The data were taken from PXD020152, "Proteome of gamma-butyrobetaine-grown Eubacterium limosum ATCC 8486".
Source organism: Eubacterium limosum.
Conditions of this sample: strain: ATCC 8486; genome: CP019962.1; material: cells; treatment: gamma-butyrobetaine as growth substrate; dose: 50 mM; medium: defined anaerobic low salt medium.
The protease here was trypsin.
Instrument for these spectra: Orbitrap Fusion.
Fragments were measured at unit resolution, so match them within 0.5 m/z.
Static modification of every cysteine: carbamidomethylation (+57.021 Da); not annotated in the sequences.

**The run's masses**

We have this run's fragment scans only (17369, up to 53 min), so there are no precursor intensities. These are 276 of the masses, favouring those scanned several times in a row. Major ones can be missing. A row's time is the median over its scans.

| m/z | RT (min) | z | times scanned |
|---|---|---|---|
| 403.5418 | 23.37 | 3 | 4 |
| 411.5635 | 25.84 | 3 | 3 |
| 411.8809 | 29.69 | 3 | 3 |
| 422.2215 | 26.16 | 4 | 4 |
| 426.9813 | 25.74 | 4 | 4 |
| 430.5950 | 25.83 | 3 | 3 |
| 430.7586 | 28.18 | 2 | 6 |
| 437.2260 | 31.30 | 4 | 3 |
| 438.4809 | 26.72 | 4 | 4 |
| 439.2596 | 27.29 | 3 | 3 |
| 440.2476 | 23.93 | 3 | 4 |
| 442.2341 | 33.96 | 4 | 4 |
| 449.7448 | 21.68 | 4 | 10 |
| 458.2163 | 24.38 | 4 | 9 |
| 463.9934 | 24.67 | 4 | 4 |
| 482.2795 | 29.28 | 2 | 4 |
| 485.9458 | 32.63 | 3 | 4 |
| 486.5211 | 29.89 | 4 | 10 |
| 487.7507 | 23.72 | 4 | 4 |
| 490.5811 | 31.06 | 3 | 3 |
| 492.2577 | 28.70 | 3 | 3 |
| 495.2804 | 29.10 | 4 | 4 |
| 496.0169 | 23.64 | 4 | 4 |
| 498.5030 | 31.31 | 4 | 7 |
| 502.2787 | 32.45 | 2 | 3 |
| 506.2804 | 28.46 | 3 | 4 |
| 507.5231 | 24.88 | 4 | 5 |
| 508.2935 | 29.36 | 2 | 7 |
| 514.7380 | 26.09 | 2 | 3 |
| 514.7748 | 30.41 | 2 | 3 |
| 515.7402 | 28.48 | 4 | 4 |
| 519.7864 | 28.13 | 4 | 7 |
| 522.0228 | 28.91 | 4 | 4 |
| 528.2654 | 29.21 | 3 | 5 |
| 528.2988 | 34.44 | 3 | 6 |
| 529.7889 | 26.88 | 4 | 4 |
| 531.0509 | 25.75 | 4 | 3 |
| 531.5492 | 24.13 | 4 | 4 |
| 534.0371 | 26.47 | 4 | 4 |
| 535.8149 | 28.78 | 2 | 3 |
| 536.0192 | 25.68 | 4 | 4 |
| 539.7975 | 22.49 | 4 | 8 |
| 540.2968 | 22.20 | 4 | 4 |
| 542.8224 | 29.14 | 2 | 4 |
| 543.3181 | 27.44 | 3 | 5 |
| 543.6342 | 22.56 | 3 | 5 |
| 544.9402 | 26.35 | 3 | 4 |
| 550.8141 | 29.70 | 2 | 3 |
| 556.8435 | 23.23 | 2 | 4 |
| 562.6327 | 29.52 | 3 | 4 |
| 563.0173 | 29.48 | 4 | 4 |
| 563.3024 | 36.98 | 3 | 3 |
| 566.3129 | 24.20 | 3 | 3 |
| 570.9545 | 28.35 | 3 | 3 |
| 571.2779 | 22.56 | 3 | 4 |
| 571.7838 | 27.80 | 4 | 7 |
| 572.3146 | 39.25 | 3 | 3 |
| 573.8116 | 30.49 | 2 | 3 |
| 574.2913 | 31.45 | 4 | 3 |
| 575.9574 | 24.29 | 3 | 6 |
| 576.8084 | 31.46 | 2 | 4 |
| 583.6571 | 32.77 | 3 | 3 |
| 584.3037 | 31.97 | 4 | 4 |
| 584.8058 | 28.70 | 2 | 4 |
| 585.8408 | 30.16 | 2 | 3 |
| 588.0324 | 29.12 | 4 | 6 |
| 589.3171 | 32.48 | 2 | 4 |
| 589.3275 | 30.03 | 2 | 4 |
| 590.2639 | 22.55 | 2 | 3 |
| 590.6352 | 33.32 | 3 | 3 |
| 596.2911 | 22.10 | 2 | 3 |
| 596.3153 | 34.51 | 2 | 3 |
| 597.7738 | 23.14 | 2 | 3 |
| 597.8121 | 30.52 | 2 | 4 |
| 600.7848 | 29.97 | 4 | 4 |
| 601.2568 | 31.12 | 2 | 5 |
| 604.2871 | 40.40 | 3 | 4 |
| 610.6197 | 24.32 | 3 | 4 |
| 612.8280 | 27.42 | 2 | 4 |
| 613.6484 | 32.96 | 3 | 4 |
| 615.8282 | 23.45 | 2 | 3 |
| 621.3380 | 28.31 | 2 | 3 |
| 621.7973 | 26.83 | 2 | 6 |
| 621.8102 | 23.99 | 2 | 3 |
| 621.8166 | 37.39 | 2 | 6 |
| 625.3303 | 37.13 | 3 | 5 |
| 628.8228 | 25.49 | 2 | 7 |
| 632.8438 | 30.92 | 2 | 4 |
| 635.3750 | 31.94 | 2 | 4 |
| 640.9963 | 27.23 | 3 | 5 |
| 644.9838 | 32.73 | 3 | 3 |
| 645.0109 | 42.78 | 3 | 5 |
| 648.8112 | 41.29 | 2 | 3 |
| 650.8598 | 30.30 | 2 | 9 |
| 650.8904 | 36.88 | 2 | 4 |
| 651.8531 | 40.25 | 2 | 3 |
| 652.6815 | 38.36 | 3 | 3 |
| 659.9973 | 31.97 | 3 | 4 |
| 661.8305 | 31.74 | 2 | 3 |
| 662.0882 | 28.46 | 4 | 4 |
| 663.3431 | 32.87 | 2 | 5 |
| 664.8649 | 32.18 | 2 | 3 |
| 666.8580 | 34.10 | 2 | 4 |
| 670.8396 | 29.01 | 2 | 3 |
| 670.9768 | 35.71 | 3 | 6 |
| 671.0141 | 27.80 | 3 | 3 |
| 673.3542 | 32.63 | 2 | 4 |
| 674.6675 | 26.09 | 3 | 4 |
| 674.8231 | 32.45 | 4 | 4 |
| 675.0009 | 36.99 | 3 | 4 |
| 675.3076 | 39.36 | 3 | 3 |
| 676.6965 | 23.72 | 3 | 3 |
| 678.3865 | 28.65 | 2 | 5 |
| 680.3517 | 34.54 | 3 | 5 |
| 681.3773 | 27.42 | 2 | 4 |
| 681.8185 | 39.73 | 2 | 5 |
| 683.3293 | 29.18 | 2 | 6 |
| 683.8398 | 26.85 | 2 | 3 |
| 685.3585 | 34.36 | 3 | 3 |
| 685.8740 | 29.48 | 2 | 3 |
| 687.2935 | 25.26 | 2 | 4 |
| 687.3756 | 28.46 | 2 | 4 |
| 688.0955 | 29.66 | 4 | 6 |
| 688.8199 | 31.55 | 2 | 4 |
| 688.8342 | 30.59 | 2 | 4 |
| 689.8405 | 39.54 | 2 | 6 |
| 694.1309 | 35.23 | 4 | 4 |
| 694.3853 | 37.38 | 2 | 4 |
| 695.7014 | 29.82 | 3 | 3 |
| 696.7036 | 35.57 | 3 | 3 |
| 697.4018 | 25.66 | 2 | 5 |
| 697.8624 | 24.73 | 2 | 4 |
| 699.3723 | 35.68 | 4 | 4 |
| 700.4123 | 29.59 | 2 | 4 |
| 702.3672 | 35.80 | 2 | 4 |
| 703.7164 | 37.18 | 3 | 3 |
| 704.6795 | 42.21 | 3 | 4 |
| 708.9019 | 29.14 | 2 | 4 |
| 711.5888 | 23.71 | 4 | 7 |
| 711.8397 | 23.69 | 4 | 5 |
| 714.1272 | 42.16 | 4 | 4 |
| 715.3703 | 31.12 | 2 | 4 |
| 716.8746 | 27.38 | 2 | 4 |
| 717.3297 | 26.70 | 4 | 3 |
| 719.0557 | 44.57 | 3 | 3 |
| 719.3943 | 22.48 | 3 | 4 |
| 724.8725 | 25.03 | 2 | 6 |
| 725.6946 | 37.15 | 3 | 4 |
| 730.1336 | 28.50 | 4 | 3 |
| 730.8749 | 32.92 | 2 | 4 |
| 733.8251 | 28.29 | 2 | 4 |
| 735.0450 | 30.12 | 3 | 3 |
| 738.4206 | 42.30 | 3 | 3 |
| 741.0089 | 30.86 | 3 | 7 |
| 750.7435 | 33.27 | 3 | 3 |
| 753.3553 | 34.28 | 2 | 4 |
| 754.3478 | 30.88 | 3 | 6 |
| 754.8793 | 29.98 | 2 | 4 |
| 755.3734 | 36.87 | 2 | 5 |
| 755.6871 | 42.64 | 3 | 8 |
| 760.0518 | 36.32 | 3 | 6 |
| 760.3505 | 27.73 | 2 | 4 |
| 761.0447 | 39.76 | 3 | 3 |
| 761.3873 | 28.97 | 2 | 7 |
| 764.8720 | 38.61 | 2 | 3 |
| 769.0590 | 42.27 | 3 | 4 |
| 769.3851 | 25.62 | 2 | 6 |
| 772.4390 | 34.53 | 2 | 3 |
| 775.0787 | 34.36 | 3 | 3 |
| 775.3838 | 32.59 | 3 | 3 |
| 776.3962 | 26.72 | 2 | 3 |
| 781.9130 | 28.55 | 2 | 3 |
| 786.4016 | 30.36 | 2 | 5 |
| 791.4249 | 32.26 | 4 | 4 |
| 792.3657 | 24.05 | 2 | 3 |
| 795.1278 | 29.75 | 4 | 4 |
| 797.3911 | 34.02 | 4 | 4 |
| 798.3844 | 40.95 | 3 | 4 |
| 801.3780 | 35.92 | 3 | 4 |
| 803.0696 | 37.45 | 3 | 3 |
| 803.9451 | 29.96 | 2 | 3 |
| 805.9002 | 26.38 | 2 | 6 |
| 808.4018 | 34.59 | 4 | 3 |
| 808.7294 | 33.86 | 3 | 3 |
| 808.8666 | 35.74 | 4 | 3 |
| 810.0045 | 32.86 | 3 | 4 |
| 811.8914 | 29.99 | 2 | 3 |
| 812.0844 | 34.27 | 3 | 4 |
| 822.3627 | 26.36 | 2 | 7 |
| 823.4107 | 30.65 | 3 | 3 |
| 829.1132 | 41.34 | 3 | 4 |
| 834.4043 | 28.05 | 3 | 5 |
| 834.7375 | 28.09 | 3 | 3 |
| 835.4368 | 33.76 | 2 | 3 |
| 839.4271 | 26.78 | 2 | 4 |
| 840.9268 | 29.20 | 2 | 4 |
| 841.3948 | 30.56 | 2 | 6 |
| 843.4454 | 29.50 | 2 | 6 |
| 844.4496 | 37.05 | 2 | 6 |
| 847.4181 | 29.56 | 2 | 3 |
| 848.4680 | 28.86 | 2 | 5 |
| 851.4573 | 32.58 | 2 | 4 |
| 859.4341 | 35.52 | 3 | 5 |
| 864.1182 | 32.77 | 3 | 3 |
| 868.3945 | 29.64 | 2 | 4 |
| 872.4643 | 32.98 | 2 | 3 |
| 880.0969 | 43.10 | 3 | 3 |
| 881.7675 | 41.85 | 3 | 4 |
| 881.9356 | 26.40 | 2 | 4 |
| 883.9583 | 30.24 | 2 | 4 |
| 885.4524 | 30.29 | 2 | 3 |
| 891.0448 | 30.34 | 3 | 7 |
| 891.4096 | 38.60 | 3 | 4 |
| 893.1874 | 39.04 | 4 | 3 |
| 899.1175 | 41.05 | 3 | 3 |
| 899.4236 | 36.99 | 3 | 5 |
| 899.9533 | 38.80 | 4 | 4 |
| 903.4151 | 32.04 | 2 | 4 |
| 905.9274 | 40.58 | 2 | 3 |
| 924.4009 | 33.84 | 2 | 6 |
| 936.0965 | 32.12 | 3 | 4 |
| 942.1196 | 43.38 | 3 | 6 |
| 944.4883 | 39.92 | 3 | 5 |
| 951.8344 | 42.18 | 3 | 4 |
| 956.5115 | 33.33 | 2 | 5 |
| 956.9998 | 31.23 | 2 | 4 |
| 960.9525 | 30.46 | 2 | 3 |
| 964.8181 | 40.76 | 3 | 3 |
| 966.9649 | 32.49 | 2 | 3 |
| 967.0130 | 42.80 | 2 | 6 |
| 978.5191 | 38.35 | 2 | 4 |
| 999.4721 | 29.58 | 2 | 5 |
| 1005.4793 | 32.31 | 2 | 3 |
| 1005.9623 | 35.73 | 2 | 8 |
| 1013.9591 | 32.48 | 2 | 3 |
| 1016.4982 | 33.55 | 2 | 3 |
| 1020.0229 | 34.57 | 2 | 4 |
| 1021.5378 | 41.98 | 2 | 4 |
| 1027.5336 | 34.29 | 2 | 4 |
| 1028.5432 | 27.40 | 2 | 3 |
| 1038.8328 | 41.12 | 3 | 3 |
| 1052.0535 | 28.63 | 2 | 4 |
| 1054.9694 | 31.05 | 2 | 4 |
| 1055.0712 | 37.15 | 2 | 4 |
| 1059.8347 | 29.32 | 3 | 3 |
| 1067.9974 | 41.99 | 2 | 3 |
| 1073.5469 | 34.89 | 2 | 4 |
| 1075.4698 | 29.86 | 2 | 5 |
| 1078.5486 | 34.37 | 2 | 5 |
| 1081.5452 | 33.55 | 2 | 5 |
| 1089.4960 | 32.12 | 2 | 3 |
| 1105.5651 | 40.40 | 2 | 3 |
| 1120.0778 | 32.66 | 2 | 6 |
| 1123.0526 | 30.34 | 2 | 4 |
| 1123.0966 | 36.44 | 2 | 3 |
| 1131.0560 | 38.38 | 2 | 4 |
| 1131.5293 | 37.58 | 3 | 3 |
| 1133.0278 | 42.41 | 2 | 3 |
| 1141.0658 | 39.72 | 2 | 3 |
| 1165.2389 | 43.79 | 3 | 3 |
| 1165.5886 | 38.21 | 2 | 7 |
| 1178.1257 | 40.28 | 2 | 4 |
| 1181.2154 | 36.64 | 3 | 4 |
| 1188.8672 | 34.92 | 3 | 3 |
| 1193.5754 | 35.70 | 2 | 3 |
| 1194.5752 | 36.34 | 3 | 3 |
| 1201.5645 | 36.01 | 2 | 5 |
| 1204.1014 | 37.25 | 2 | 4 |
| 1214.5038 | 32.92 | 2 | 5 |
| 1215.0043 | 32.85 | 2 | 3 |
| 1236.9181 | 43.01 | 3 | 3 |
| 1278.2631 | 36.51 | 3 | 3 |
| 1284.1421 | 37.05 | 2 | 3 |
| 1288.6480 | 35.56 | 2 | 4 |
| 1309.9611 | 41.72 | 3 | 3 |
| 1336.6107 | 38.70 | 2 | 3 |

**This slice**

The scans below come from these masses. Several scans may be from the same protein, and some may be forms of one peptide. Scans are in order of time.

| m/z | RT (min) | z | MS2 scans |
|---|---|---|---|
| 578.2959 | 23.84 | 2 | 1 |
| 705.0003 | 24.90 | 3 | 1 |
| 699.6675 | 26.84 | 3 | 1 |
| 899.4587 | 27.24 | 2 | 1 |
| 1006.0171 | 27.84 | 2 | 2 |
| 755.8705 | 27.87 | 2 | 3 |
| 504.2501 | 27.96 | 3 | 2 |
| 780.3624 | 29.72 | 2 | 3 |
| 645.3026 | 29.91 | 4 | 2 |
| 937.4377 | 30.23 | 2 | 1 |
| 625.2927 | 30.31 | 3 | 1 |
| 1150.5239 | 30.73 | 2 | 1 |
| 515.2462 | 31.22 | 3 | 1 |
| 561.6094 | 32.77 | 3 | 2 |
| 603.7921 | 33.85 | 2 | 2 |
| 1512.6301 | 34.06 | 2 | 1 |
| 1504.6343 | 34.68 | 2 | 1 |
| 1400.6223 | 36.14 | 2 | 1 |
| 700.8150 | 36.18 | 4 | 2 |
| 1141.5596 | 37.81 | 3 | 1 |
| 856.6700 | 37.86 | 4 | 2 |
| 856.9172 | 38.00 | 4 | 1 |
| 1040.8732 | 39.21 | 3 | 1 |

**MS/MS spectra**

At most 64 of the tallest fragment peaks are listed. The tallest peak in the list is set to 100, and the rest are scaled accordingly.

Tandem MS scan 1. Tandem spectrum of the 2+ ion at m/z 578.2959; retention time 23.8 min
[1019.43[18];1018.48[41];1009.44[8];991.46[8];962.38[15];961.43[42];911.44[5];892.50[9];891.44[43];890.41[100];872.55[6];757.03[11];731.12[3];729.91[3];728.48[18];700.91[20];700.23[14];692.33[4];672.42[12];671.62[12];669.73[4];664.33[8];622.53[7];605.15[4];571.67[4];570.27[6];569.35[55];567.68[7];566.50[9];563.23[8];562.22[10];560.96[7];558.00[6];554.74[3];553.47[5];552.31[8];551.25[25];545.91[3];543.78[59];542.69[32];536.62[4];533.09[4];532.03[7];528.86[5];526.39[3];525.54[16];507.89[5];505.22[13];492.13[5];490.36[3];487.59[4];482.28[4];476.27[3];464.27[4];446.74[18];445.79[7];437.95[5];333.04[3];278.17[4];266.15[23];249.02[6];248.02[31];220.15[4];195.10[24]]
Annotation:
y4: 464.27
y5: 551.25
y6: 664.33
y8: 890.41
y8++: 445.79
y9: 961.43
y10: 1018.48
b2: 195.10
b3: 266.15
b5: 492.13
b6: 605.15
b7: 692.33
b10: 1009.44
b10++: 505.22
b3-H2O: 248.02
b10-H2O: 991.46
p-H2O++: 569.35
y5 iso1: 552.31
y8 iso1: 891.44
y9 iso1: 962.38
y10 iso1: 1019.43
Peptide call: HGAPELSMSVK (0.99)
Source protein: Aldehyde ferredoxin oxidoreductase (B2M23_16025, A0AAC9W3R8)

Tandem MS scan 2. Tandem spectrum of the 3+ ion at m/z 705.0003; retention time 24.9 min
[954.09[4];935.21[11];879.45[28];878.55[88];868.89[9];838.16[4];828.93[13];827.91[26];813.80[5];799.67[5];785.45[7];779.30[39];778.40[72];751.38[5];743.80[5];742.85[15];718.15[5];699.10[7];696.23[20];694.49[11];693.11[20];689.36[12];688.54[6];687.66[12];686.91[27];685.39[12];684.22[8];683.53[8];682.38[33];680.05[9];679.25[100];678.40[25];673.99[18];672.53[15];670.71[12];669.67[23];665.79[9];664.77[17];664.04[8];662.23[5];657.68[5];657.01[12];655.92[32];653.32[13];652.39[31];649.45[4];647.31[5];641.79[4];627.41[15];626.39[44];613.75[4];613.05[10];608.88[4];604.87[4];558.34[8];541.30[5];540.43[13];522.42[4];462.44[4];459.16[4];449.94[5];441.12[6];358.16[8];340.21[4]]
Annotation:
y7: 751.38
y12++: 664.77
y13++: 742.85
y14++: 778.40
y15++: 827.91
y16++: 878.55
b5: 358.16
b6: 459.16
b7: 558.34
b9: 785.45
y6-H2O: 662.23
b5-H2O: 340.21
Peptide call: GSGGVTVARPEGFM[Oxidation]AAM[Oxidation]TDAR (0.99)
Source protein: Aldehyde ferredoxin oxidoreductase (B2M23_16025, A0AAC9W3R8)

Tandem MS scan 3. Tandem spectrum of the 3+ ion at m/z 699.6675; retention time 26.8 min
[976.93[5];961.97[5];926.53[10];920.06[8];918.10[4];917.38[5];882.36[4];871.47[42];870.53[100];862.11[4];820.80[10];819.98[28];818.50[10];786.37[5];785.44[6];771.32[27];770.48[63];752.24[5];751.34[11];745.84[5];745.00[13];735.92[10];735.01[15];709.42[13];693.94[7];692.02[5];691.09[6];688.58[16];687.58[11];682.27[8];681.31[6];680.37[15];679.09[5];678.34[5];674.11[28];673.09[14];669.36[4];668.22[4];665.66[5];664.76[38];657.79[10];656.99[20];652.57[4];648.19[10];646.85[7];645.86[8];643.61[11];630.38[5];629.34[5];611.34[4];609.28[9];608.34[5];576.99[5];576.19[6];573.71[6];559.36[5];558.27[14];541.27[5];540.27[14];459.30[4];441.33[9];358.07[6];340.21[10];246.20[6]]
Relative to scan 2, the neutral mass is about 16.00 Da lighter. Recurring here: scan 2's b5, b6, b7, b9 and y7. Moved by the same mass, divided by the ion's charge: that scan's y12++ to 656.99, y13++ to 735.01, y14++ to 770.48, y15++ to 819.98, y16++ to 870.53.
Annotation:
y2: 246.20
y5: 609.28
y6: 680.37
y7: 751.34
y12++: 656.99
y13++: 735.01
y14++: 770.48
y15++: 819.98
y16++: 870.53
y17++: 920.06
y19++: 976.93
b5: 358.07
b6: 459.30
b7: 558.27
b8: 629.34
b9: 785.44
b14++: 674.11
b15++: 709.42
b16++: 745.00
b17++: 818.50
b19++: 926.53
b20++: 961.97
b5-H2O: 340.21
b7-H2O: 540.27
b8-H2O: 611.34
b14-H2O++: 664.76
b7-H2O iso1: 541.27
b7 iso1: 559.36
y6 iso1: 681.31
y7 iso1: 752.24
Peptide call: GSGGVTVARPEGFMAAM[Oxidation]TDAR (0.99)
Source protein: Aldehyde ferredoxin oxidoreductase (B2M23_16025, A0AAC9W3R8)

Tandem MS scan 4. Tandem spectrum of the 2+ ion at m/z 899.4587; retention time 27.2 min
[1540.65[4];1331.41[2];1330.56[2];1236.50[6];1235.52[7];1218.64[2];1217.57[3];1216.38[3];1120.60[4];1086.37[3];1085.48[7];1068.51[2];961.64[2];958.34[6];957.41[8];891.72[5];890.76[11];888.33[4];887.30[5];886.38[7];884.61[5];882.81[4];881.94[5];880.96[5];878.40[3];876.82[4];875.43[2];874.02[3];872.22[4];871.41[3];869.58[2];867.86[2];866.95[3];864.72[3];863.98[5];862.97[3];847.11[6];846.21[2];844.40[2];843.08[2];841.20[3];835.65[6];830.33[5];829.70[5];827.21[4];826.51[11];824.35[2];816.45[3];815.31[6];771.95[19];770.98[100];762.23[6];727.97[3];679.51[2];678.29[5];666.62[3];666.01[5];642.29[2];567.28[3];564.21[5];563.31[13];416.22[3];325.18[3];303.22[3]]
Annotation:
y3: 303.22
y4: 416.22
y5: 563.31
y6: 678.29
y7: 815.31
y8: 886.38
y9: 957.41
y10: 1085.48
y12: 1330.56
y14: 1540.65
y14++: 770.98
b10: 1120.60
b11: 1235.52
y10-NH3: 1068.51
y15-H2O++: 826.51
b7-NH3: 824.35
y7 iso1: 816.45
y9 iso1: 958.34
y10 iso1: 1086.37
b11 iso1: 1236.50
y12 iso1: 1331.41
Peptide call: KEPLNMQAAHDFIGAR (0.99)
Source protein: Aldehyde ferredoxin oxidoreductase (B2M23_16025, A0AAC9W3R8)

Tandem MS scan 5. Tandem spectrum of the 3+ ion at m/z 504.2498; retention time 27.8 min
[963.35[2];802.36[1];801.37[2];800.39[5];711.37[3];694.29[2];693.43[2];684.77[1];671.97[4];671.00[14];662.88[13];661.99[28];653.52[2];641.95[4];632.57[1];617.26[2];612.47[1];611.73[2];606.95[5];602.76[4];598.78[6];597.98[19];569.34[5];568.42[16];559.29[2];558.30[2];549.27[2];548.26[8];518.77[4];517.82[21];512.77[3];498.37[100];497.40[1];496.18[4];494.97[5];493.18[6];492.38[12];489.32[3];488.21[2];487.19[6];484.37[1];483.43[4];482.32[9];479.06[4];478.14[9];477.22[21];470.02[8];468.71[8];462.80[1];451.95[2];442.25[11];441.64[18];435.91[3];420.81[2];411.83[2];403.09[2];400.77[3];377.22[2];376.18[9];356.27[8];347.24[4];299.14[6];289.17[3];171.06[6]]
Annotation:
y2: 289.17
y3: 376.18
y4: 477.22
y5: 548.26
y9++: 512.77
y11++: 606.95
y12++: 671.00
b2: 171.06
b3: 299.14
b5: 487.19
b8: 800.39
b8++: 400.77
b9: 963.35
b9++: 482.32
b10++: 517.82
b11++: 568.42
b12++: 611.73
y11-H2O++: 597.98
y12-H2O++: 661.99
b12-H2O++: 602.76
b4 or y6++: 356.27
p-H2O+++: 498.37
y3 iso1: 377.22
y4 iso1: 478.14
b5 iso1: 488.21
y5 iso1: 549.27
b8 iso1: 801.37
Peptide call: AVQGMALEYATSNR (0.99)
Source protein: Aldehyde ferredoxin oxidoreductase (B2M23_16025, A0AAC9W3R8)

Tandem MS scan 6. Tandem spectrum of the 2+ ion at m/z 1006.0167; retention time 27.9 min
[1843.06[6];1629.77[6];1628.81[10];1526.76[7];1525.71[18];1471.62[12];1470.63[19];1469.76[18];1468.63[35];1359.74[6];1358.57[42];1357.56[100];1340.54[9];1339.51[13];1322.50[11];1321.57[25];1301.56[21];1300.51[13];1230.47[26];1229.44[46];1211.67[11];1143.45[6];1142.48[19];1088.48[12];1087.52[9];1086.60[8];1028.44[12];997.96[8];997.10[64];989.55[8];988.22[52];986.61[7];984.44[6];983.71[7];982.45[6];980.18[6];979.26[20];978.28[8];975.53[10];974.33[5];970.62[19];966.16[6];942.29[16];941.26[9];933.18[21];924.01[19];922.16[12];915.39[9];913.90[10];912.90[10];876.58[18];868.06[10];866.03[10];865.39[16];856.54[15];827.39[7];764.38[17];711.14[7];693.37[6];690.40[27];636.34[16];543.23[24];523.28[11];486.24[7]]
Annotation:
y4: 486.24
y5: 543.23
y6: 690.40
y7: 827.39
y9: 941.26
y10: 1028.44
y11: 1142.48
y12: 1229.44
y13: 1300.51
y14: 1357.56
y15: 1470.63
y17: 1628.81
y18++: 865.39
y19++: 922.16
y20++: 970.62
b15: 1321.57
b16: 1468.63
b17: 1525.71
b19++: 876.58
y14-H2O: 1339.51
y18-H2O++: 856.54
y19-H2O++: 912.90
b6-H2O: 523.28
b7-H2O: 636.34
b8-H2O: 693.37
b9-H2O: 764.38
p-H2O++: 997.10
y11 iso1: 1143.45
y12 iso1: 1230.47
b15 iso1: 1322.50
y14 iso1: 1358.57
b16 iso1: 1469.76
y15 iso1: 1471.62
b17 iso1: 1526.76
y17 iso1: 1629.77
Peptide call: APLTGTIGASNSGGHFGPELK (0.99)
Source protein: Aldehyde ferredoxin oxidoreductase (B2M23_16025, A0AAC9W3R8)

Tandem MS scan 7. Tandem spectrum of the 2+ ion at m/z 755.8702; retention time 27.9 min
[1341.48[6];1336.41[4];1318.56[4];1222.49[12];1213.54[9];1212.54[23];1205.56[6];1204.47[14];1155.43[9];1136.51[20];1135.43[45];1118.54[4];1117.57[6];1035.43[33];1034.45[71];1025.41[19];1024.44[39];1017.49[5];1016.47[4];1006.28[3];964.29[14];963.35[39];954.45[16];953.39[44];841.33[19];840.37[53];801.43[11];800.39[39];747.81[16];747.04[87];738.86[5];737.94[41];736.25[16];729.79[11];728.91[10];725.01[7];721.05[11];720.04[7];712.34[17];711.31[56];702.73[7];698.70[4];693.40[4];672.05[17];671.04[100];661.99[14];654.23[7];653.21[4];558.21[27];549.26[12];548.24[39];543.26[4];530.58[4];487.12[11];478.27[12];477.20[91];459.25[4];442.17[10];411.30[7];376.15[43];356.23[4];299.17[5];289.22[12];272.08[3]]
Same neutral mass as scan 5, in a different charge state and at about the same time. Shared peaks include scan 5's b5, b8, b9, y2, y3, y4, y5 and y12++.
Annotation:
y2: 289.22
y3: 376.15
y4: 477.20
y5: 548.24
y6: 711.31
y7: 840.37
y8: 953.39
y9: 1024.44
y10: 1155.43
y11: 1212.54
y12++: 671.04
b3: 299.17
b4: 356.23
b5: 487.12
b6: 558.21
b8: 800.39
b9: 963.35
b10: 1034.45
b11: 1135.43
b12: 1222.49
y2-NH3: 272.08
y6-H2O: 693.40
y12-H2O++: 661.99
b7-H2O: 653.21
b7-NH3: 654.23
b10-H2O: 1016.47
b10-NH3: 1017.49
b11-H2O: 1117.57
b12-H2O: 1204.47
b13-H2O: 1318.56
p-H2O++: 747.04
y4 iso1: 478.27
y5 iso1: 549.26
y6 iso1: 712.34
b8 iso1: 801.43
y7 iso1: 841.33
y8 iso1: 954.45
b9 iso1: 964.29
y9 iso1: 1025.41
b10 iso1: 1035.43
b11 iso1: 1136.51
y11 iso1: 1213.54
Peptide call: AVQGMALEYATSNR (0.99)
Source protein: Aldehyde ferredoxin oxidoreductase (B2M23_16025, A0AAC9W3R8)

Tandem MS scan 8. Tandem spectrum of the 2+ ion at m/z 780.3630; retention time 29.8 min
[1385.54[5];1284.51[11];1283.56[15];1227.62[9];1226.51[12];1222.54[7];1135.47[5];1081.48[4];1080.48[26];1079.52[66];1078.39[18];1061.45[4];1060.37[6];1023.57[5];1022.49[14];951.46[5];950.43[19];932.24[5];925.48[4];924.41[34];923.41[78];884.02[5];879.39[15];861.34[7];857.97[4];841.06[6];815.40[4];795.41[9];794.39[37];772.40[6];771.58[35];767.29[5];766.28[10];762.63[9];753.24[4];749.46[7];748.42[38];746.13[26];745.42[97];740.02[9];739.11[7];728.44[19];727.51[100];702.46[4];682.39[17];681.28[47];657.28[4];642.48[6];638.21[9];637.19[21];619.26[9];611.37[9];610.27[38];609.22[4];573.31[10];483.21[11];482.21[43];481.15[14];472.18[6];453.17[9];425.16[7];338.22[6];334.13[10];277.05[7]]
Annotation:
y2: 338.22
y3: 425.16
y4: 482.21
y5: 610.27
y6: 681.28
y7: 794.39
y8: 923.41
y9: 1022.49
y10: 1079.52
y11: 1226.51
y12: 1283.56
y12++: 642.48
b2: 277.05
b3: 334.13
b4: 481.15
b6: 637.19
b7: 766.28
b8: 879.39
b9: 950.43
b10: 1078.39
b11: 1135.47
b12: 1222.54
b13: 1385.54
b6-H2O: 619.26
b8-H2O: 861.34
b10-H2O: 1060.37
a4: 453.17
a6: 609.22
p-H2O++: 771.58
y4 iso1: 483.21
y5 iso1: 611.37
b6 iso1: 638.21
y6 iso1: 682.39
b7 iso1: 767.29
y7 iso1: 795.41
y8 iso1: 924.41
b9 iso1: 951.46
y9 iso1: 1023.57
y10 iso1: 1080.48
y11 iso1: 1227.62
y12 iso1: 1284.51
Peptide call: M[Oxidation]EGFGVELAQGSYR (0.99)
Source protein: Aldehyde ferredoxin oxidoreductase (B2M23_16025, A0AAC9W3R8)

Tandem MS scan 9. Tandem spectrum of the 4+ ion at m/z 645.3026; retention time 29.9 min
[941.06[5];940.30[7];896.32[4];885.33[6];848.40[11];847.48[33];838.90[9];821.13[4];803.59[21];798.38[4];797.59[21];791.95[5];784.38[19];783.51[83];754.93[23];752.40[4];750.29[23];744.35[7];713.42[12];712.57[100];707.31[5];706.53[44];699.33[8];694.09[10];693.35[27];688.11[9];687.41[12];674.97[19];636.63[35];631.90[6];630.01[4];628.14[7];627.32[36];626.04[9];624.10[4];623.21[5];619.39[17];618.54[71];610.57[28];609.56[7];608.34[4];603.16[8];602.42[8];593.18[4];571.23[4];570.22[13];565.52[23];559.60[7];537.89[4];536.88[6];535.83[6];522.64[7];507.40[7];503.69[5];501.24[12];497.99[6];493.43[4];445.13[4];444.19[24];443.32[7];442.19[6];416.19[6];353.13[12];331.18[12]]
Annotation:
y10++: 618.54
y11++: 674.97
y12++: 754.93
y13++: 783.51
y14++: 847.48
y14+++: 565.52
y16+++: 627.32
y19+++: 712.57
y20+++: 750.29
y21+++: 803.59
b3: 331.18
b4: 444.19
b5: 501.24
b7: 699.33
b9: 885.33
b15++: 797.59
b4 iso1: 445.13
Peptide call: VACIGPTGEQGCLYSAIMN[Deamidated]DKHR (0.85); or other (0.15)
Source protein: Aldehyde ferredoxin oxidoreductase (B2M23_16025, A0AAC9W3R8)

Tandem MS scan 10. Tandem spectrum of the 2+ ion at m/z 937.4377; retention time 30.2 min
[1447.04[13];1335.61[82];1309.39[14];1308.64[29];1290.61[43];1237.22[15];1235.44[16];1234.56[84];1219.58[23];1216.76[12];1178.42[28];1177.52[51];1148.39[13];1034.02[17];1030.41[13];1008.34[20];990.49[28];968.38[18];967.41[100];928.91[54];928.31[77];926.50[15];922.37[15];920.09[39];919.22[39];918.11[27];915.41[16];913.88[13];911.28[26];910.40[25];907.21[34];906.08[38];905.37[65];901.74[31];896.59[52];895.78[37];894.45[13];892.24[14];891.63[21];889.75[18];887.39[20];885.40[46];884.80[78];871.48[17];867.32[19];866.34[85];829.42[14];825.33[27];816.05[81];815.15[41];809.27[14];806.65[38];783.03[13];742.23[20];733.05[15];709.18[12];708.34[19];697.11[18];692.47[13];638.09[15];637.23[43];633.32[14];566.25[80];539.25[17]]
Annotation:
y5: 566.25
y6: 637.23
y7: 708.34
y8: 809.27
y9: 866.34
y10: 967.41
y12: 1177.52
y13: 1234.56
y14: 1335.61
b4: 539.25
b9: 1008.34
b13: 1308.64
b9-H2O: 990.49
b12-H2O: 1219.58
b13-H2O: 1290.61
p-H2O++: 928.31
y6 iso1: 638.09
y9 iso1: 867.32
y10 iso1: 968.38
y12 iso1: 1178.42
y13 iso1: 1235.44
Peptide call: MIFM[Oxidation]TGPLTGTAASCSGR (0.95)
Source protein: Aldehyde ferredoxin oxidoreductase (B2M23_16025, A0AAC9W3R8)

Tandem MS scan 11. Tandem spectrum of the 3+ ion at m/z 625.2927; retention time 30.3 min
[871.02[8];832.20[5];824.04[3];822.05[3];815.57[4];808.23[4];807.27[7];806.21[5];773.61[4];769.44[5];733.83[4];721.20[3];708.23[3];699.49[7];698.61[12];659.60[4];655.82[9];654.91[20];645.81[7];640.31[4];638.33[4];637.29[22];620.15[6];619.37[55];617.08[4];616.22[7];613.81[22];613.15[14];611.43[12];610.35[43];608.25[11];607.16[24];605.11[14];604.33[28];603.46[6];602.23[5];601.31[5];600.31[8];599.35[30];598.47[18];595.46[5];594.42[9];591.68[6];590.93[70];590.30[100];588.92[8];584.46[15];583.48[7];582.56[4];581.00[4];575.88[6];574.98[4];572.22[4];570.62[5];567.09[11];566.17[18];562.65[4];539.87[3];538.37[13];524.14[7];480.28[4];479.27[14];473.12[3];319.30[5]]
The same neutral mass as scan 10, in a different charge state and at about the same time. A modification may sit on another residue here, which would move the fragments between the two sites. The peaks in common include that scan's y5, y6 and y7.
Annotation:
y4: 479.27
y5: 566.17
y6: 637.29
y7: 708.23
b5: 640.31
b13++: 654.91
b14++: 698.61
b12-H2O++: 610.35
y4 iso1: 480.28
y6 iso1: 638.33
Peptide call: M[Oxidation]IFMTGPLTGTAASCSGR (0.75); or MIFM[Oxidation]TGPLTGTAASCSGR (0.15)
Localization is not certain.
Source protein: Aldehyde ferredoxin oxidoreductase (B2M23_16025, A0AAC9W3R8)

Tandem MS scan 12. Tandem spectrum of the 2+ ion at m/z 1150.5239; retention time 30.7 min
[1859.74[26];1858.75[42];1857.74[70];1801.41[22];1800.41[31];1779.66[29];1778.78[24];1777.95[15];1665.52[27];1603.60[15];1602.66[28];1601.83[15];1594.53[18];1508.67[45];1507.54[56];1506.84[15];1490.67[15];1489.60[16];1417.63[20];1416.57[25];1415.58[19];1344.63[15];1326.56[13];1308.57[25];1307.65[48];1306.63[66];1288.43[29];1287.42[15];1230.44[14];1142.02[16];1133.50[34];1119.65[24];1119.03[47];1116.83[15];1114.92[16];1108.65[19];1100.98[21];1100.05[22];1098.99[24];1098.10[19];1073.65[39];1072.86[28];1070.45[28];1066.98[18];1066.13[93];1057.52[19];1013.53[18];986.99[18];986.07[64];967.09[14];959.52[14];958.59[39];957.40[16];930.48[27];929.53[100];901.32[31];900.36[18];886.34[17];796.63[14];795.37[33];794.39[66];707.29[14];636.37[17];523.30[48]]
Annotation:
y4: 523.30
y5: 636.37
y6: 707.29
y7: 794.39
y8: 957.40
y11: 1287.42
y12: 1415.58
y14: 1601.83
y16++: 900.36
b10: 1013.53
b14: 1506.84
b17: 1777.95
b13-NH3: 1326.56
b14-NH3: 1489.60
y9 or b11: 1070.45
b12 or y10: 1230.44
y7 iso1: 795.37
b14-NH3 iso1: 1490.67
Peptide call: VACIGPTGEQGCLYSAIM[Oxidation]NDK (0.99)
Source protein: Aldehyde ferredoxin oxidoreductase (B2M23_16025, A0AAC9W3R8)

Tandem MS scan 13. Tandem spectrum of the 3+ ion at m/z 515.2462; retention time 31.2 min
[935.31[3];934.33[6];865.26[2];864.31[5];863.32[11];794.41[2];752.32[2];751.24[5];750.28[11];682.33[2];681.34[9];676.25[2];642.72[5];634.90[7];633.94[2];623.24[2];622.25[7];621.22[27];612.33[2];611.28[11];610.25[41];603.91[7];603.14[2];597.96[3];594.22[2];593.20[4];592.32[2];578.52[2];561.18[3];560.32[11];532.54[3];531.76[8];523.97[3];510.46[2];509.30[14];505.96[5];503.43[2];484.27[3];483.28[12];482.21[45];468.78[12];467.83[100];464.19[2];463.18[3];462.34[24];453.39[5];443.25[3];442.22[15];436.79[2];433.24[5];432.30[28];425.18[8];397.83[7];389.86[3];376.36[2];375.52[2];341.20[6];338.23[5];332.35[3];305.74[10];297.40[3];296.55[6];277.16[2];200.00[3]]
Relative to scan 8, the neutral mass is about 15.99 Da lighter. The peaks in common include scan 8's y2, y3, y4, y5, y6 and y7. Shifted by that mass: that scan's b6 to 621.22, b7 to 750.28, b8 to 863.32, b9 to 934.33.
Annotation:
y2: 338.23
y3: 425.18
y4: 482.21
y5: 610.25
y5++: 305.74
y6: 681.34
y7: 794.41
y7++: 397.83
y8++: 462.34
b6: 621.22
b7: 750.28
b8: 863.32
b8++: 432.30
b9: 934.33
b9++: 467.83
b11++: 560.32
b12++: 603.91
p-H2O+++: 509.30
y4 iso1: 483.28
y5 iso1: 611.28
b6 iso1: 622.25
y6 iso1: 682.33
b7 iso1: 751.24
b8 iso1: 864.31
b9 iso1: 935.31
Peptide call: MEGFGVELAQGSYR (0.99)
Source protein: Aldehyde ferredoxin oxidoreductase (B2M23_16025, A0AAC9W3R8)

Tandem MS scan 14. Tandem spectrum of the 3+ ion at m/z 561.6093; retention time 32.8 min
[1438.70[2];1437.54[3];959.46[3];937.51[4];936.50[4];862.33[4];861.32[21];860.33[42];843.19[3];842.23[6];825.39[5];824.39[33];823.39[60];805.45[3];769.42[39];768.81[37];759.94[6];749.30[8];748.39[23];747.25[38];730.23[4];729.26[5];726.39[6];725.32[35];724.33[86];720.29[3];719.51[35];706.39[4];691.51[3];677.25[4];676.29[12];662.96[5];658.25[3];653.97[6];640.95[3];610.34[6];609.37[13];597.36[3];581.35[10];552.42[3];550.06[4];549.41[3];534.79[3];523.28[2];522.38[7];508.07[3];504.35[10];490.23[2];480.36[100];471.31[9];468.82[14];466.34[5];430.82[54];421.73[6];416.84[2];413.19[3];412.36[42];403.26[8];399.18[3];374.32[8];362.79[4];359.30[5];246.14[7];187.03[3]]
Annotation:
y2: 246.14
y3: 359.30
y4: 522.38
y5: 609.37
y6: 724.33
y6++: 362.79
y7: 823.39
y7++: 412.36
y8: 936.50
y8++: 468.82
y11++: 597.36
y12++: 640.95
y13++: 691.51
b2: 187.03
b5: 490.23
b7: 676.29
b8: 747.25
b8++: 374.32
b9: 860.33
b9++: 430.82
b10: 959.46
b10++: 480.36
b12++: 581.35
b13++: 662.96
b14: 1437.54
b14++: 719.51
b15++: 768.81
y6-H2O: 706.39
y7-H2O: 805.45
b7-H2O: 658.25
b8-H2O: 729.26
b9-H2O++: 421.73
b10-H2O++: 471.31
b15-H2O++: 759.94
y9++ or y4-H2O: 504.35
y4 iso1: 523.28
y5 iso1: 610.34
b7 iso1: 677.25
y6 iso1: 725.32
b8 iso1: 748.39
y7 iso1: 824.39
b9 iso1: 861.32
b14 iso1: 1438.70
Peptide call: ADDTSGEALVDSYLVK (0.99)
Source protein: Aldehyde ferredoxin oxidoreductase (B2M23_16025, A0AAC9W3R8)

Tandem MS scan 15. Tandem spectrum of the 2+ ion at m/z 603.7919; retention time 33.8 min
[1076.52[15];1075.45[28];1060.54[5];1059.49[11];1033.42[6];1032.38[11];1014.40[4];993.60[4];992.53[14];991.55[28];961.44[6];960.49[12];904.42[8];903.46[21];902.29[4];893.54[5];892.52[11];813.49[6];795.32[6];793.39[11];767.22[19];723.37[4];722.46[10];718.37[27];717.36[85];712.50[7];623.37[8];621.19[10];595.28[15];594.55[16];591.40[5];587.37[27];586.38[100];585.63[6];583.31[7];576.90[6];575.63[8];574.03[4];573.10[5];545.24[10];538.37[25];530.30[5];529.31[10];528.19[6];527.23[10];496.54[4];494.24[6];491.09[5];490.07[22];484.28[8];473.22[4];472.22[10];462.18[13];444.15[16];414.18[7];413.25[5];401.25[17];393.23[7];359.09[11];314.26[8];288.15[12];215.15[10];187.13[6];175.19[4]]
Annotation:
y1: 175.19
y2: 288.15
y3: 401.25
y4: 529.31
y5: 586.38
y6: 717.36
y6++: 359.09
y7: 903.46
y8: 960.49
y9: 1075.45
y9++: 538.37
b4: 490.07
b5: 621.19
b9: 1032.38
b4-H2O: 472.22
b8-NH3: 902.29
b9-H2O: 1014.40
a4: 462.18
p-H2O++: 594.55
b4 iso1: 491.09
y4 iso1: 530.30
y5 iso1: 587.37
y6 iso1: 718.37
y7 iso1: 904.42
y8 iso1: 961.44
b9 iso1: 1033.42
y9 iso1: 1076.52
Peptide call: MN[Deamidated]GWMGQLIR (0.98)
Source protein: Aldehyde ferredoxin oxidoreductase (B2M23_16025, A0AAC9W3R8)

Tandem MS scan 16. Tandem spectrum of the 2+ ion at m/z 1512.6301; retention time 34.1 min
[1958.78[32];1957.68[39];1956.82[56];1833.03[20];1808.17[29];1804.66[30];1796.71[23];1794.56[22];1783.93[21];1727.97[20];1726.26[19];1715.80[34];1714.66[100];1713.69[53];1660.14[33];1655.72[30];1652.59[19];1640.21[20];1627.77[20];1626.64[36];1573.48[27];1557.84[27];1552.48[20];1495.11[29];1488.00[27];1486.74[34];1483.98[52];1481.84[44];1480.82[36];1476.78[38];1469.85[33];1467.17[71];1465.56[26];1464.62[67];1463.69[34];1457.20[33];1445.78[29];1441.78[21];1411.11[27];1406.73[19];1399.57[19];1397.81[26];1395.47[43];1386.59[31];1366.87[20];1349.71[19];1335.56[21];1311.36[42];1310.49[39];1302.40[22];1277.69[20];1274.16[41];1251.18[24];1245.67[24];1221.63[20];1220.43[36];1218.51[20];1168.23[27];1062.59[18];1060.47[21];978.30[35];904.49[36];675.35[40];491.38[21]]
Annotation:
y4: 491.38
y6: 675.35
y8: 904.49
y10: 1060.47
y11: 1220.43
y12: 1335.56
y13: 1406.73
y14: 1463.69
y15: 1626.64
y16: 1713.69
y18: 1956.82
y25++: 1366.87
y26++: 1395.47
b12: 1310.49
b9-H2O: 978.30
y11 iso1: 1221.63
y15 iso1: 1627.77
y18 iso1: 1957.68
Peptide call: SM[Oxidation]GEGPEYEAGWSYGADCGVNDLAAICK via the M+1 peak (0.99)
Source protein: Aldehyde ferredoxin oxidoreductase (B2M23_16025, A0AAC9W3R8)

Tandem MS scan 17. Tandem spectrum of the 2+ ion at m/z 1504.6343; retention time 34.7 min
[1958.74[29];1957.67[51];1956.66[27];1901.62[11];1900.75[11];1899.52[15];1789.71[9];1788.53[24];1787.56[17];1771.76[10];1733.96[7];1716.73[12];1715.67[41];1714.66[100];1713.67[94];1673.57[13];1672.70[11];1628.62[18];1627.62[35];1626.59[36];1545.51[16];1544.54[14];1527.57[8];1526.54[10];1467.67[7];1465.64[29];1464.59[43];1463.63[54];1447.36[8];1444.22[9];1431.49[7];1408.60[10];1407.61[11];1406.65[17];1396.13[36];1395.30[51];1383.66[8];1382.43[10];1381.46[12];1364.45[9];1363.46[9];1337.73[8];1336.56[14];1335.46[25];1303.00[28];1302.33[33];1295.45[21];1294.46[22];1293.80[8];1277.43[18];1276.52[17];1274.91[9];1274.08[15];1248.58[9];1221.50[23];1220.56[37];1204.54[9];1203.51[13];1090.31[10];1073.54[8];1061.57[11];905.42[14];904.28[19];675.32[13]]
Annotation:
y6: 675.32
y8: 904.28
y11: 1220.56
y12: 1335.46
y13: 1406.65
y14: 1463.63
y15: 1626.59
y16: 1713.67
y17: 1899.52
y18: 1956.66
y24++: 1302.33
y26++: 1395.30
b12: 1294.46
b13: 1381.46
b14: 1544.54
b16: 1672.70
b17: 1787.56
y11-NH3: 1203.51
b11-H2O: 1090.31
b12-H2O: 1276.52
b13-H2O: 1363.46
b14-H2O: 1526.54
y11-NH3 iso1: 1204.54
y11 iso1: 1221.50
b12 iso1: 1295.45
y12 iso1: 1336.56
b13-H2O iso1: 1364.45
b13 iso1: 1382.43
y13 iso1: 1407.61
y14 iso1: 1464.59
b14-H2O iso1: 1527.57
b14 iso1: 1545.51
y15 iso1: 1627.62
b16 iso1: 1673.57
y16 iso1: 1714.66
Peptide call: SMGEGPEYEAGWSYGADCGVNDLAAICK via the M+1 peak (0.50); or SMGEGPEYEAGWSYGADCGVN[Deamidated]DLAAICK (0.35)
Deamidation and a 13C precursor both add about 1 Da.
Source protein: Aldehyde ferredoxin oxidoreductase (B2M23_16025, A0AAC9W3R8)

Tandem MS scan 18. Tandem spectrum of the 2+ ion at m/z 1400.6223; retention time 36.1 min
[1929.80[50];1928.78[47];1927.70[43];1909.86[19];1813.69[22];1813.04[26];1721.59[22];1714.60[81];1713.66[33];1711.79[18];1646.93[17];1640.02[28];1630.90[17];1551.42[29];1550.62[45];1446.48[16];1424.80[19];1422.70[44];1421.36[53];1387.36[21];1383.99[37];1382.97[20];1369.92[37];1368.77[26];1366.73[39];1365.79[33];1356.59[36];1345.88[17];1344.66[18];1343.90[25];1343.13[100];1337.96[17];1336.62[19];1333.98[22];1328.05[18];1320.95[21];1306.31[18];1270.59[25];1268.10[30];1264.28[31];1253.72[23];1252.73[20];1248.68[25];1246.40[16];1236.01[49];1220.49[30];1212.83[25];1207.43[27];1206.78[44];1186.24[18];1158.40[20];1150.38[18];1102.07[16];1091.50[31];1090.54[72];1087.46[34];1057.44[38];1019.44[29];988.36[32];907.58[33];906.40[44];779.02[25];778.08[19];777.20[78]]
Annotation:
y8: 777.20
y9: 906.40
y10: 1019.44
y11: 1090.54
y14: 1421.36
y15: 1550.62
y16: 1713.66
y18: 1927.70
y20++: 1057.44
y22++: 1206.78
y23++: 1264.28
y25++: 1343.13
b9: 988.36
b10: 1087.46
y8 iso1: 778.08
y9 iso1: 907.58
y11 iso1: 1091.50
y18 iso1: 1928.78
Peptide call: DASDLWGKDVYETTEALEGACGEGAR (0.99)
Source protein: Aldehyde ferredoxin oxidoreductase (B2M23_16025, A0AAC9W3R8)

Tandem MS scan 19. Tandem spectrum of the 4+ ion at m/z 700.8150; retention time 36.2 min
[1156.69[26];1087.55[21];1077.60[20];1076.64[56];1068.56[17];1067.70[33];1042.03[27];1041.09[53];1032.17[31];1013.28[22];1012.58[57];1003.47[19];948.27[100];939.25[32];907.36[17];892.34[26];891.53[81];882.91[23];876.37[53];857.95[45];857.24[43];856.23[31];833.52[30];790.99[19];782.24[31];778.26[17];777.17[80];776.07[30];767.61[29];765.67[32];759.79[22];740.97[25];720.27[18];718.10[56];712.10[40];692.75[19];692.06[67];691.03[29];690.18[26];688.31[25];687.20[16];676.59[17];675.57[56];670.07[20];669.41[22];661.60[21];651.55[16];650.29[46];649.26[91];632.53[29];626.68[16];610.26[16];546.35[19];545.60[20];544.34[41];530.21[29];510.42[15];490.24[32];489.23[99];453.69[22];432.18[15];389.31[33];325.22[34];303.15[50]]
Annotation:
y3: 303.15
y4: 432.18
y5: 489.23
y6: 649.26
y6++: 325.22
y7: 720.27
y9++: 453.69
y10++: 510.42
y12++: 610.26
y15++: 776.07
y16++: 857.24
y17++: 907.36
b6: 688.31
b10: 1087.55
b10++: 544.34
b13++: 740.97
b15++: 856.23
b16++: 891.53
b17++: 948.27
b18++: 1012.58
b19++: 1041.09
b20++: 1076.64
b21++: 1156.69
b18-H2O++: 1003.47
y8++ or b4: 389.31
y5 iso1: 490.24
y6 iso1: 650.29
Peptide call: DASDLWGKDVYETTEALEGACGEGAR (0.99)
Source protein: Aldehyde ferredoxin oxidoreductase (B2M23_16025, A0AAC9W3R8)

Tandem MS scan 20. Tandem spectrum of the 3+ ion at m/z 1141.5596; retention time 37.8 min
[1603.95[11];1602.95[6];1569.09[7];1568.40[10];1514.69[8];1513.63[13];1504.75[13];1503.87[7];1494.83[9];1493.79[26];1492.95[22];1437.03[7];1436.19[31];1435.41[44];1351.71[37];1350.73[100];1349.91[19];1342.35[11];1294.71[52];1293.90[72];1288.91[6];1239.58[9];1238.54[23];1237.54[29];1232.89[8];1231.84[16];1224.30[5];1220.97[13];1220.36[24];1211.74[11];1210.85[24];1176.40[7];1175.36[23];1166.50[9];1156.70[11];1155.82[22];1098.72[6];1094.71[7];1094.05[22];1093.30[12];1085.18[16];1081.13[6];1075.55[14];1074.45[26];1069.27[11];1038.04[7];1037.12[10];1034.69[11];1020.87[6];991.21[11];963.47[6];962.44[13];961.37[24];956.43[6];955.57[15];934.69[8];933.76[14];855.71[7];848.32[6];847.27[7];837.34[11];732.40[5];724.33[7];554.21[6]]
Annotation:
y6: 732.40
y7: 847.27
y8: 961.37
y9: 1074.45
y10: 1237.54
y11: 1350.73
y12: 1513.63
y14++: 855.71
y15++: 933.76
y16++: 991.21
y17++: 1034.69
y18++: 1098.72
y19++: 1155.82
y20++: 1220.36
y21++: 1293.90
y22++: 1349.91
y24++: 1435.41
y25++: 1492.95
y27++: 1602.95
b5: 554.21
b7: 724.33
b8: 837.34
b17++: 955.57
b18++: 1037.12
b19++: 1093.30
b20++: 1175.36
b21++: 1231.84
b22++: 1288.91
b26++: 1503.87
b27++: 1568.40
y8 iso1: 962.44
y9 iso1: 1075.55
y10 iso1: 1238.54
y11 iso1: 1351.71
y12 iso1: 1514.69
Peptide call: FAGYDGIIFENQSDRPVYLYINDDTVELR (0.99)
Source protein: Aldehyde ferredoxin oxidoreductase (B2M23_16025, A0AAC9W3R8)

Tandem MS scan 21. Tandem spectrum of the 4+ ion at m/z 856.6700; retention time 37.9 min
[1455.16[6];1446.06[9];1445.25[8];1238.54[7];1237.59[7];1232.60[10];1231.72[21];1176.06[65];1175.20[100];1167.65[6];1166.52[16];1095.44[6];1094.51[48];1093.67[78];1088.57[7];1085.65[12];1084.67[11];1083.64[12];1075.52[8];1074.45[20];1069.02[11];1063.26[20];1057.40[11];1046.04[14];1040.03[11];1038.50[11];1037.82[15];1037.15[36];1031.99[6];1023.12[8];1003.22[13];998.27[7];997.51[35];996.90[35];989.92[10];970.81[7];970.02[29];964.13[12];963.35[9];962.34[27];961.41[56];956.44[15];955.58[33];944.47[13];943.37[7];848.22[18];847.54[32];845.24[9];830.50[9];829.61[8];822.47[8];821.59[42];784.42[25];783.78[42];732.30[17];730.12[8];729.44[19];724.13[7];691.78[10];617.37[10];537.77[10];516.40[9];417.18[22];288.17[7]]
Annotation:
y2: 288.17
y3: 417.18
y4: 516.40
y5: 617.37
y6: 732.30
y7: 847.54
y8: 961.41
y9: 1074.45
y9++: 537.77
y10: 1237.59
y27+++: 1069.02
b7: 724.13
b17++: 955.58
b18++: 1037.15
b19++: 1093.67
b20++: 1175.20
b21++: 1231.72
y8-H2O: 943.37
y8-NH3: 944.47
y9-NH3: 1057.40
b25-H2O++: 1445.25
b20-NH3++ or b20-H2O++: 1166.52
y8 iso1: 962.34
y9 iso1: 1075.52
y10 iso1: 1238.54
Peptide call: FAGYDGIIFENQSDRPVYLYINDDTVELR via the M+1 peak (0.90)
Source protein: Aldehyde ferredoxin oxidoreductase (B2M23_16025, A0AAC9W3R8)

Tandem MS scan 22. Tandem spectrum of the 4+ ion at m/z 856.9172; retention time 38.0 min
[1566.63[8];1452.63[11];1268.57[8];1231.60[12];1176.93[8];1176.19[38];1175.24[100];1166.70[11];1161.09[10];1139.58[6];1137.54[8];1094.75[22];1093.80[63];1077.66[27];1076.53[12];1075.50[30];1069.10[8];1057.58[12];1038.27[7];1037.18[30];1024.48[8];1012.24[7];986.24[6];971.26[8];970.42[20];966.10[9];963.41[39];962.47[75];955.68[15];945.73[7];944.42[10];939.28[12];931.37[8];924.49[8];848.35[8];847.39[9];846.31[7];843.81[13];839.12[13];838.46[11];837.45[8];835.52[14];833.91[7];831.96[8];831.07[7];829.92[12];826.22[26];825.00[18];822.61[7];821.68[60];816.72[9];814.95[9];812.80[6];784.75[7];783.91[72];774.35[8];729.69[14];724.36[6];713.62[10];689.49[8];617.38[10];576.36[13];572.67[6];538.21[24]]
Annotation:
y5: 617.38
y7: 847.39
y8: 962.47
y9: 1075.50
y9++: 538.21
b7: 724.36
b8: 837.45
b17++: 955.68
b18++: 1037.18
b19++: 1093.80
b20++: 1175.24
b21++: 1231.60
y8-H2O: 944.42
y9-H2O: 1057.58
y8 iso1: 963.41
y9 iso1: 1076.53
Peptide call: FAGYDGIIFENQSDRPVYLYIN[Deamidated]DDTVELR via the M+1 peak (0.70); or other (0.30)
Source protein: Aldehyde ferredoxin oxidoreductase (B2M23_16025, A0AAC9W3R8), if the peptide is right

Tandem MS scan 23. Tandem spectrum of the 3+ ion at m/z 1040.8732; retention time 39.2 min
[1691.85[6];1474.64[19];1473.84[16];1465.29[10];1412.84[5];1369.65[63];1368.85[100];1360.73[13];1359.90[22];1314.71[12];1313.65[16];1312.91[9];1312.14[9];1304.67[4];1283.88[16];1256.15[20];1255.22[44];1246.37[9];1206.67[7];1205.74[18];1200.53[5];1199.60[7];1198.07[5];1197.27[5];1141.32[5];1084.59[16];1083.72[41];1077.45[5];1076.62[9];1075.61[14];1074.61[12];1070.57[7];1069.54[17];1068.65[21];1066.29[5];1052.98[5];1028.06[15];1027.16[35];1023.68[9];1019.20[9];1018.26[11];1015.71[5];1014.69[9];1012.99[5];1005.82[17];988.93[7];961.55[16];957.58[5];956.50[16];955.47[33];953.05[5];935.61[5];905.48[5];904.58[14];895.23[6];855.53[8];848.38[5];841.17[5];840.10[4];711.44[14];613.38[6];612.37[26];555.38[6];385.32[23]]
Annotation:
y3: 385.32
y5: 555.38
y6: 612.37
y7: 711.44
y9: 955.47
y10: 1068.65
y11: 1199.60
y12: 1313.65
y13: 1412.84
b9: 848.38
b18++: 904.58
b19++: 961.55
b20++: 1027.16
b21++: 1083.72
b22++: 1141.32
b23++: 1205.74
b24++: 1255.22
b25++: 1283.88
b26++: 1312.14
b27++: 1368.85
b29++: 1473.84
b20-H2O++: 1018.26
b21-H2O++: 1074.61
b24-H2O++: 1246.37
b27-H2O++: 1359.90
y6 iso1: 613.38
y10 iso1: 1069.54
y11 iso1: 1200.53
y12 iso1: 1314.71
Peptide call: EHPVTGGGLPTYGTEVLVNMIN[Deamidated]EVGGLPLR (0.90)
Source protein: Aldehyde ferredoxin oxidoreductase (B2M23_16025, A0AAC9W3R8)

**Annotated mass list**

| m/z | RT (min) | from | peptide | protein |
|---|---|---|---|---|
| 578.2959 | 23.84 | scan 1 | HGAPELSMSVK | Aldehyde ferredoxin oxidoreductase (A0AAC9W3R8) |
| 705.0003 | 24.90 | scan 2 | GSGGVTVARPEGFM[Oxidation]AAM[Oxidation]TDAR | Aldehyde ferredoxin oxidoreductase (A0AAC9W3R8) |
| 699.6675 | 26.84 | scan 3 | GSGGVTVARPEGFMAAM[Oxidation]TDAR | Aldehyde ferredoxin oxidoreductase (A0AAC9W3R8) |
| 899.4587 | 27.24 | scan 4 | KEPLNMQAAHDFIGAR | Aldehyde ferredoxin oxidoreductase (A0AAC9W3R8) |
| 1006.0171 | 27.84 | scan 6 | APLTGTIGASNSGGHFGPELK | Aldehyde ferredoxin oxidoreductase (A0AAC9W3R8) |
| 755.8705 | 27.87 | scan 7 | AVQGMALEYATSNR | Aldehyde ferredoxin oxidoreductase (A0AAC9W3R8) |
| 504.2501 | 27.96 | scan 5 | AVQGMALEYATSNR | Aldehyde ferredoxin oxidoreductase (A0AAC9W3R8) |
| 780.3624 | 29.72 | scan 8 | M[Oxidation]EGFGVELAQGSYR | Aldehyde ferredoxin oxidoreductase (A0AAC9W3R8) |
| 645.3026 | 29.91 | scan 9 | VACIGPTGEQGCLYSAIMN[Deamidated]DKHR | Aldehyde ferredoxin oxidoreductase (A0AAC9W3R8) |
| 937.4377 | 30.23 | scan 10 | MIFM[Oxidation]TGPLTGTAASCSGR | Aldehyde ferredoxin oxidoreductase (A0AAC9W3R8) |
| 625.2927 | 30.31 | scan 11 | M[Oxidation]IFMTGPLTGTAASCSGR (site uncertain) | Aldehyde ferredoxin oxidoreductase (A0AAC9W3R8) |
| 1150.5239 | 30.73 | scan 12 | VACIGPTGEQGCLYSAIM[Oxidation]NDK | Aldehyde ferredoxin oxidoreductase (A0AAC9W3R8) |
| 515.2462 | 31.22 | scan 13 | MEGFGVELAQGSYR | Aldehyde ferredoxin oxidoreductase (A0AAC9W3R8) |
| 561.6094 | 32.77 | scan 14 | ADDTSGEALVDSYLVK | Aldehyde ferredoxin oxidoreductase (A0AAC9W3R8) |
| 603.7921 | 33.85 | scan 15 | MN[Deamidated]GWMGQLIR | Aldehyde ferredoxin oxidoreductase (A0AAC9W3R8) |
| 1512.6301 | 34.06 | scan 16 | SM[Oxidation]GEGPEYEAGWSYGADCGVNDLAAICK via the M+1 peak | Aldehyde ferredoxin oxidoreductase (A0AAC9W3R8) |
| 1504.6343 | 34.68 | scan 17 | SMGEGPEYEAGWSYGADCGVNDLAAICK via the M+1 peak (uncertain) | Aldehyde ferredoxin oxidoreductase (A0AAC9W3R8) |
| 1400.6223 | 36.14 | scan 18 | DASDLWGKDVYETTEALEGACGEGAR | Aldehyde ferredoxin oxidoreductase (A0AAC9W3R8) |
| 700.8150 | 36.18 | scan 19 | DASDLWGKDVYETTEALEGACGEGAR | Aldehyde ferredoxin oxidoreductase (A0AAC9W3R8) |
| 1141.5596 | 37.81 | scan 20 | FAGYDGIIFENQSDRPVYLYINDDTVELR | Aldehyde ferredoxin oxidoreductase (A0AAC9W3R8) |
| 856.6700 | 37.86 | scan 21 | FAGYDGIIFENQSDRPVYLYINDDTVELR via the M+1 peak | Aldehyde ferredoxin oxidoreductase (A0AAC9W3R8) |
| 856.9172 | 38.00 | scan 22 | FAGYDGIIFENQSDRPVYLYIN[Deamidated]DDTVELR via the M+1 peak (uncertain) | Aldehyde ferredoxin oxidoreductase (A0AAC9W3R8), if the peptide is right |
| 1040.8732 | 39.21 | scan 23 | EHPVTGGGLPTYGTEVLVNMIN[Deamidated]EVGGLPLR | Aldehyde ferredoxin oxidoreductase (A0AAC9W3R8) |

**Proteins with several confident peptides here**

- Scans 1, 2, 3, 4, 5, 6, 7, 8, 9, 10, 11, 12, 13, 14, 15, 16, 17, 18, 19, 20, 21 and 23: 15 peptides of Aldehyde ferredoxin oxidoreductase (B2M23_16025, A0AAC9W3R8). These scans cover residues 1-10, 20-35, 59-76, 83-181, 204-224, 229-258, 269-284, 308-335, 393-406, 411-421 and 432-445 of its 598 residues. Scan 22 may belong here too.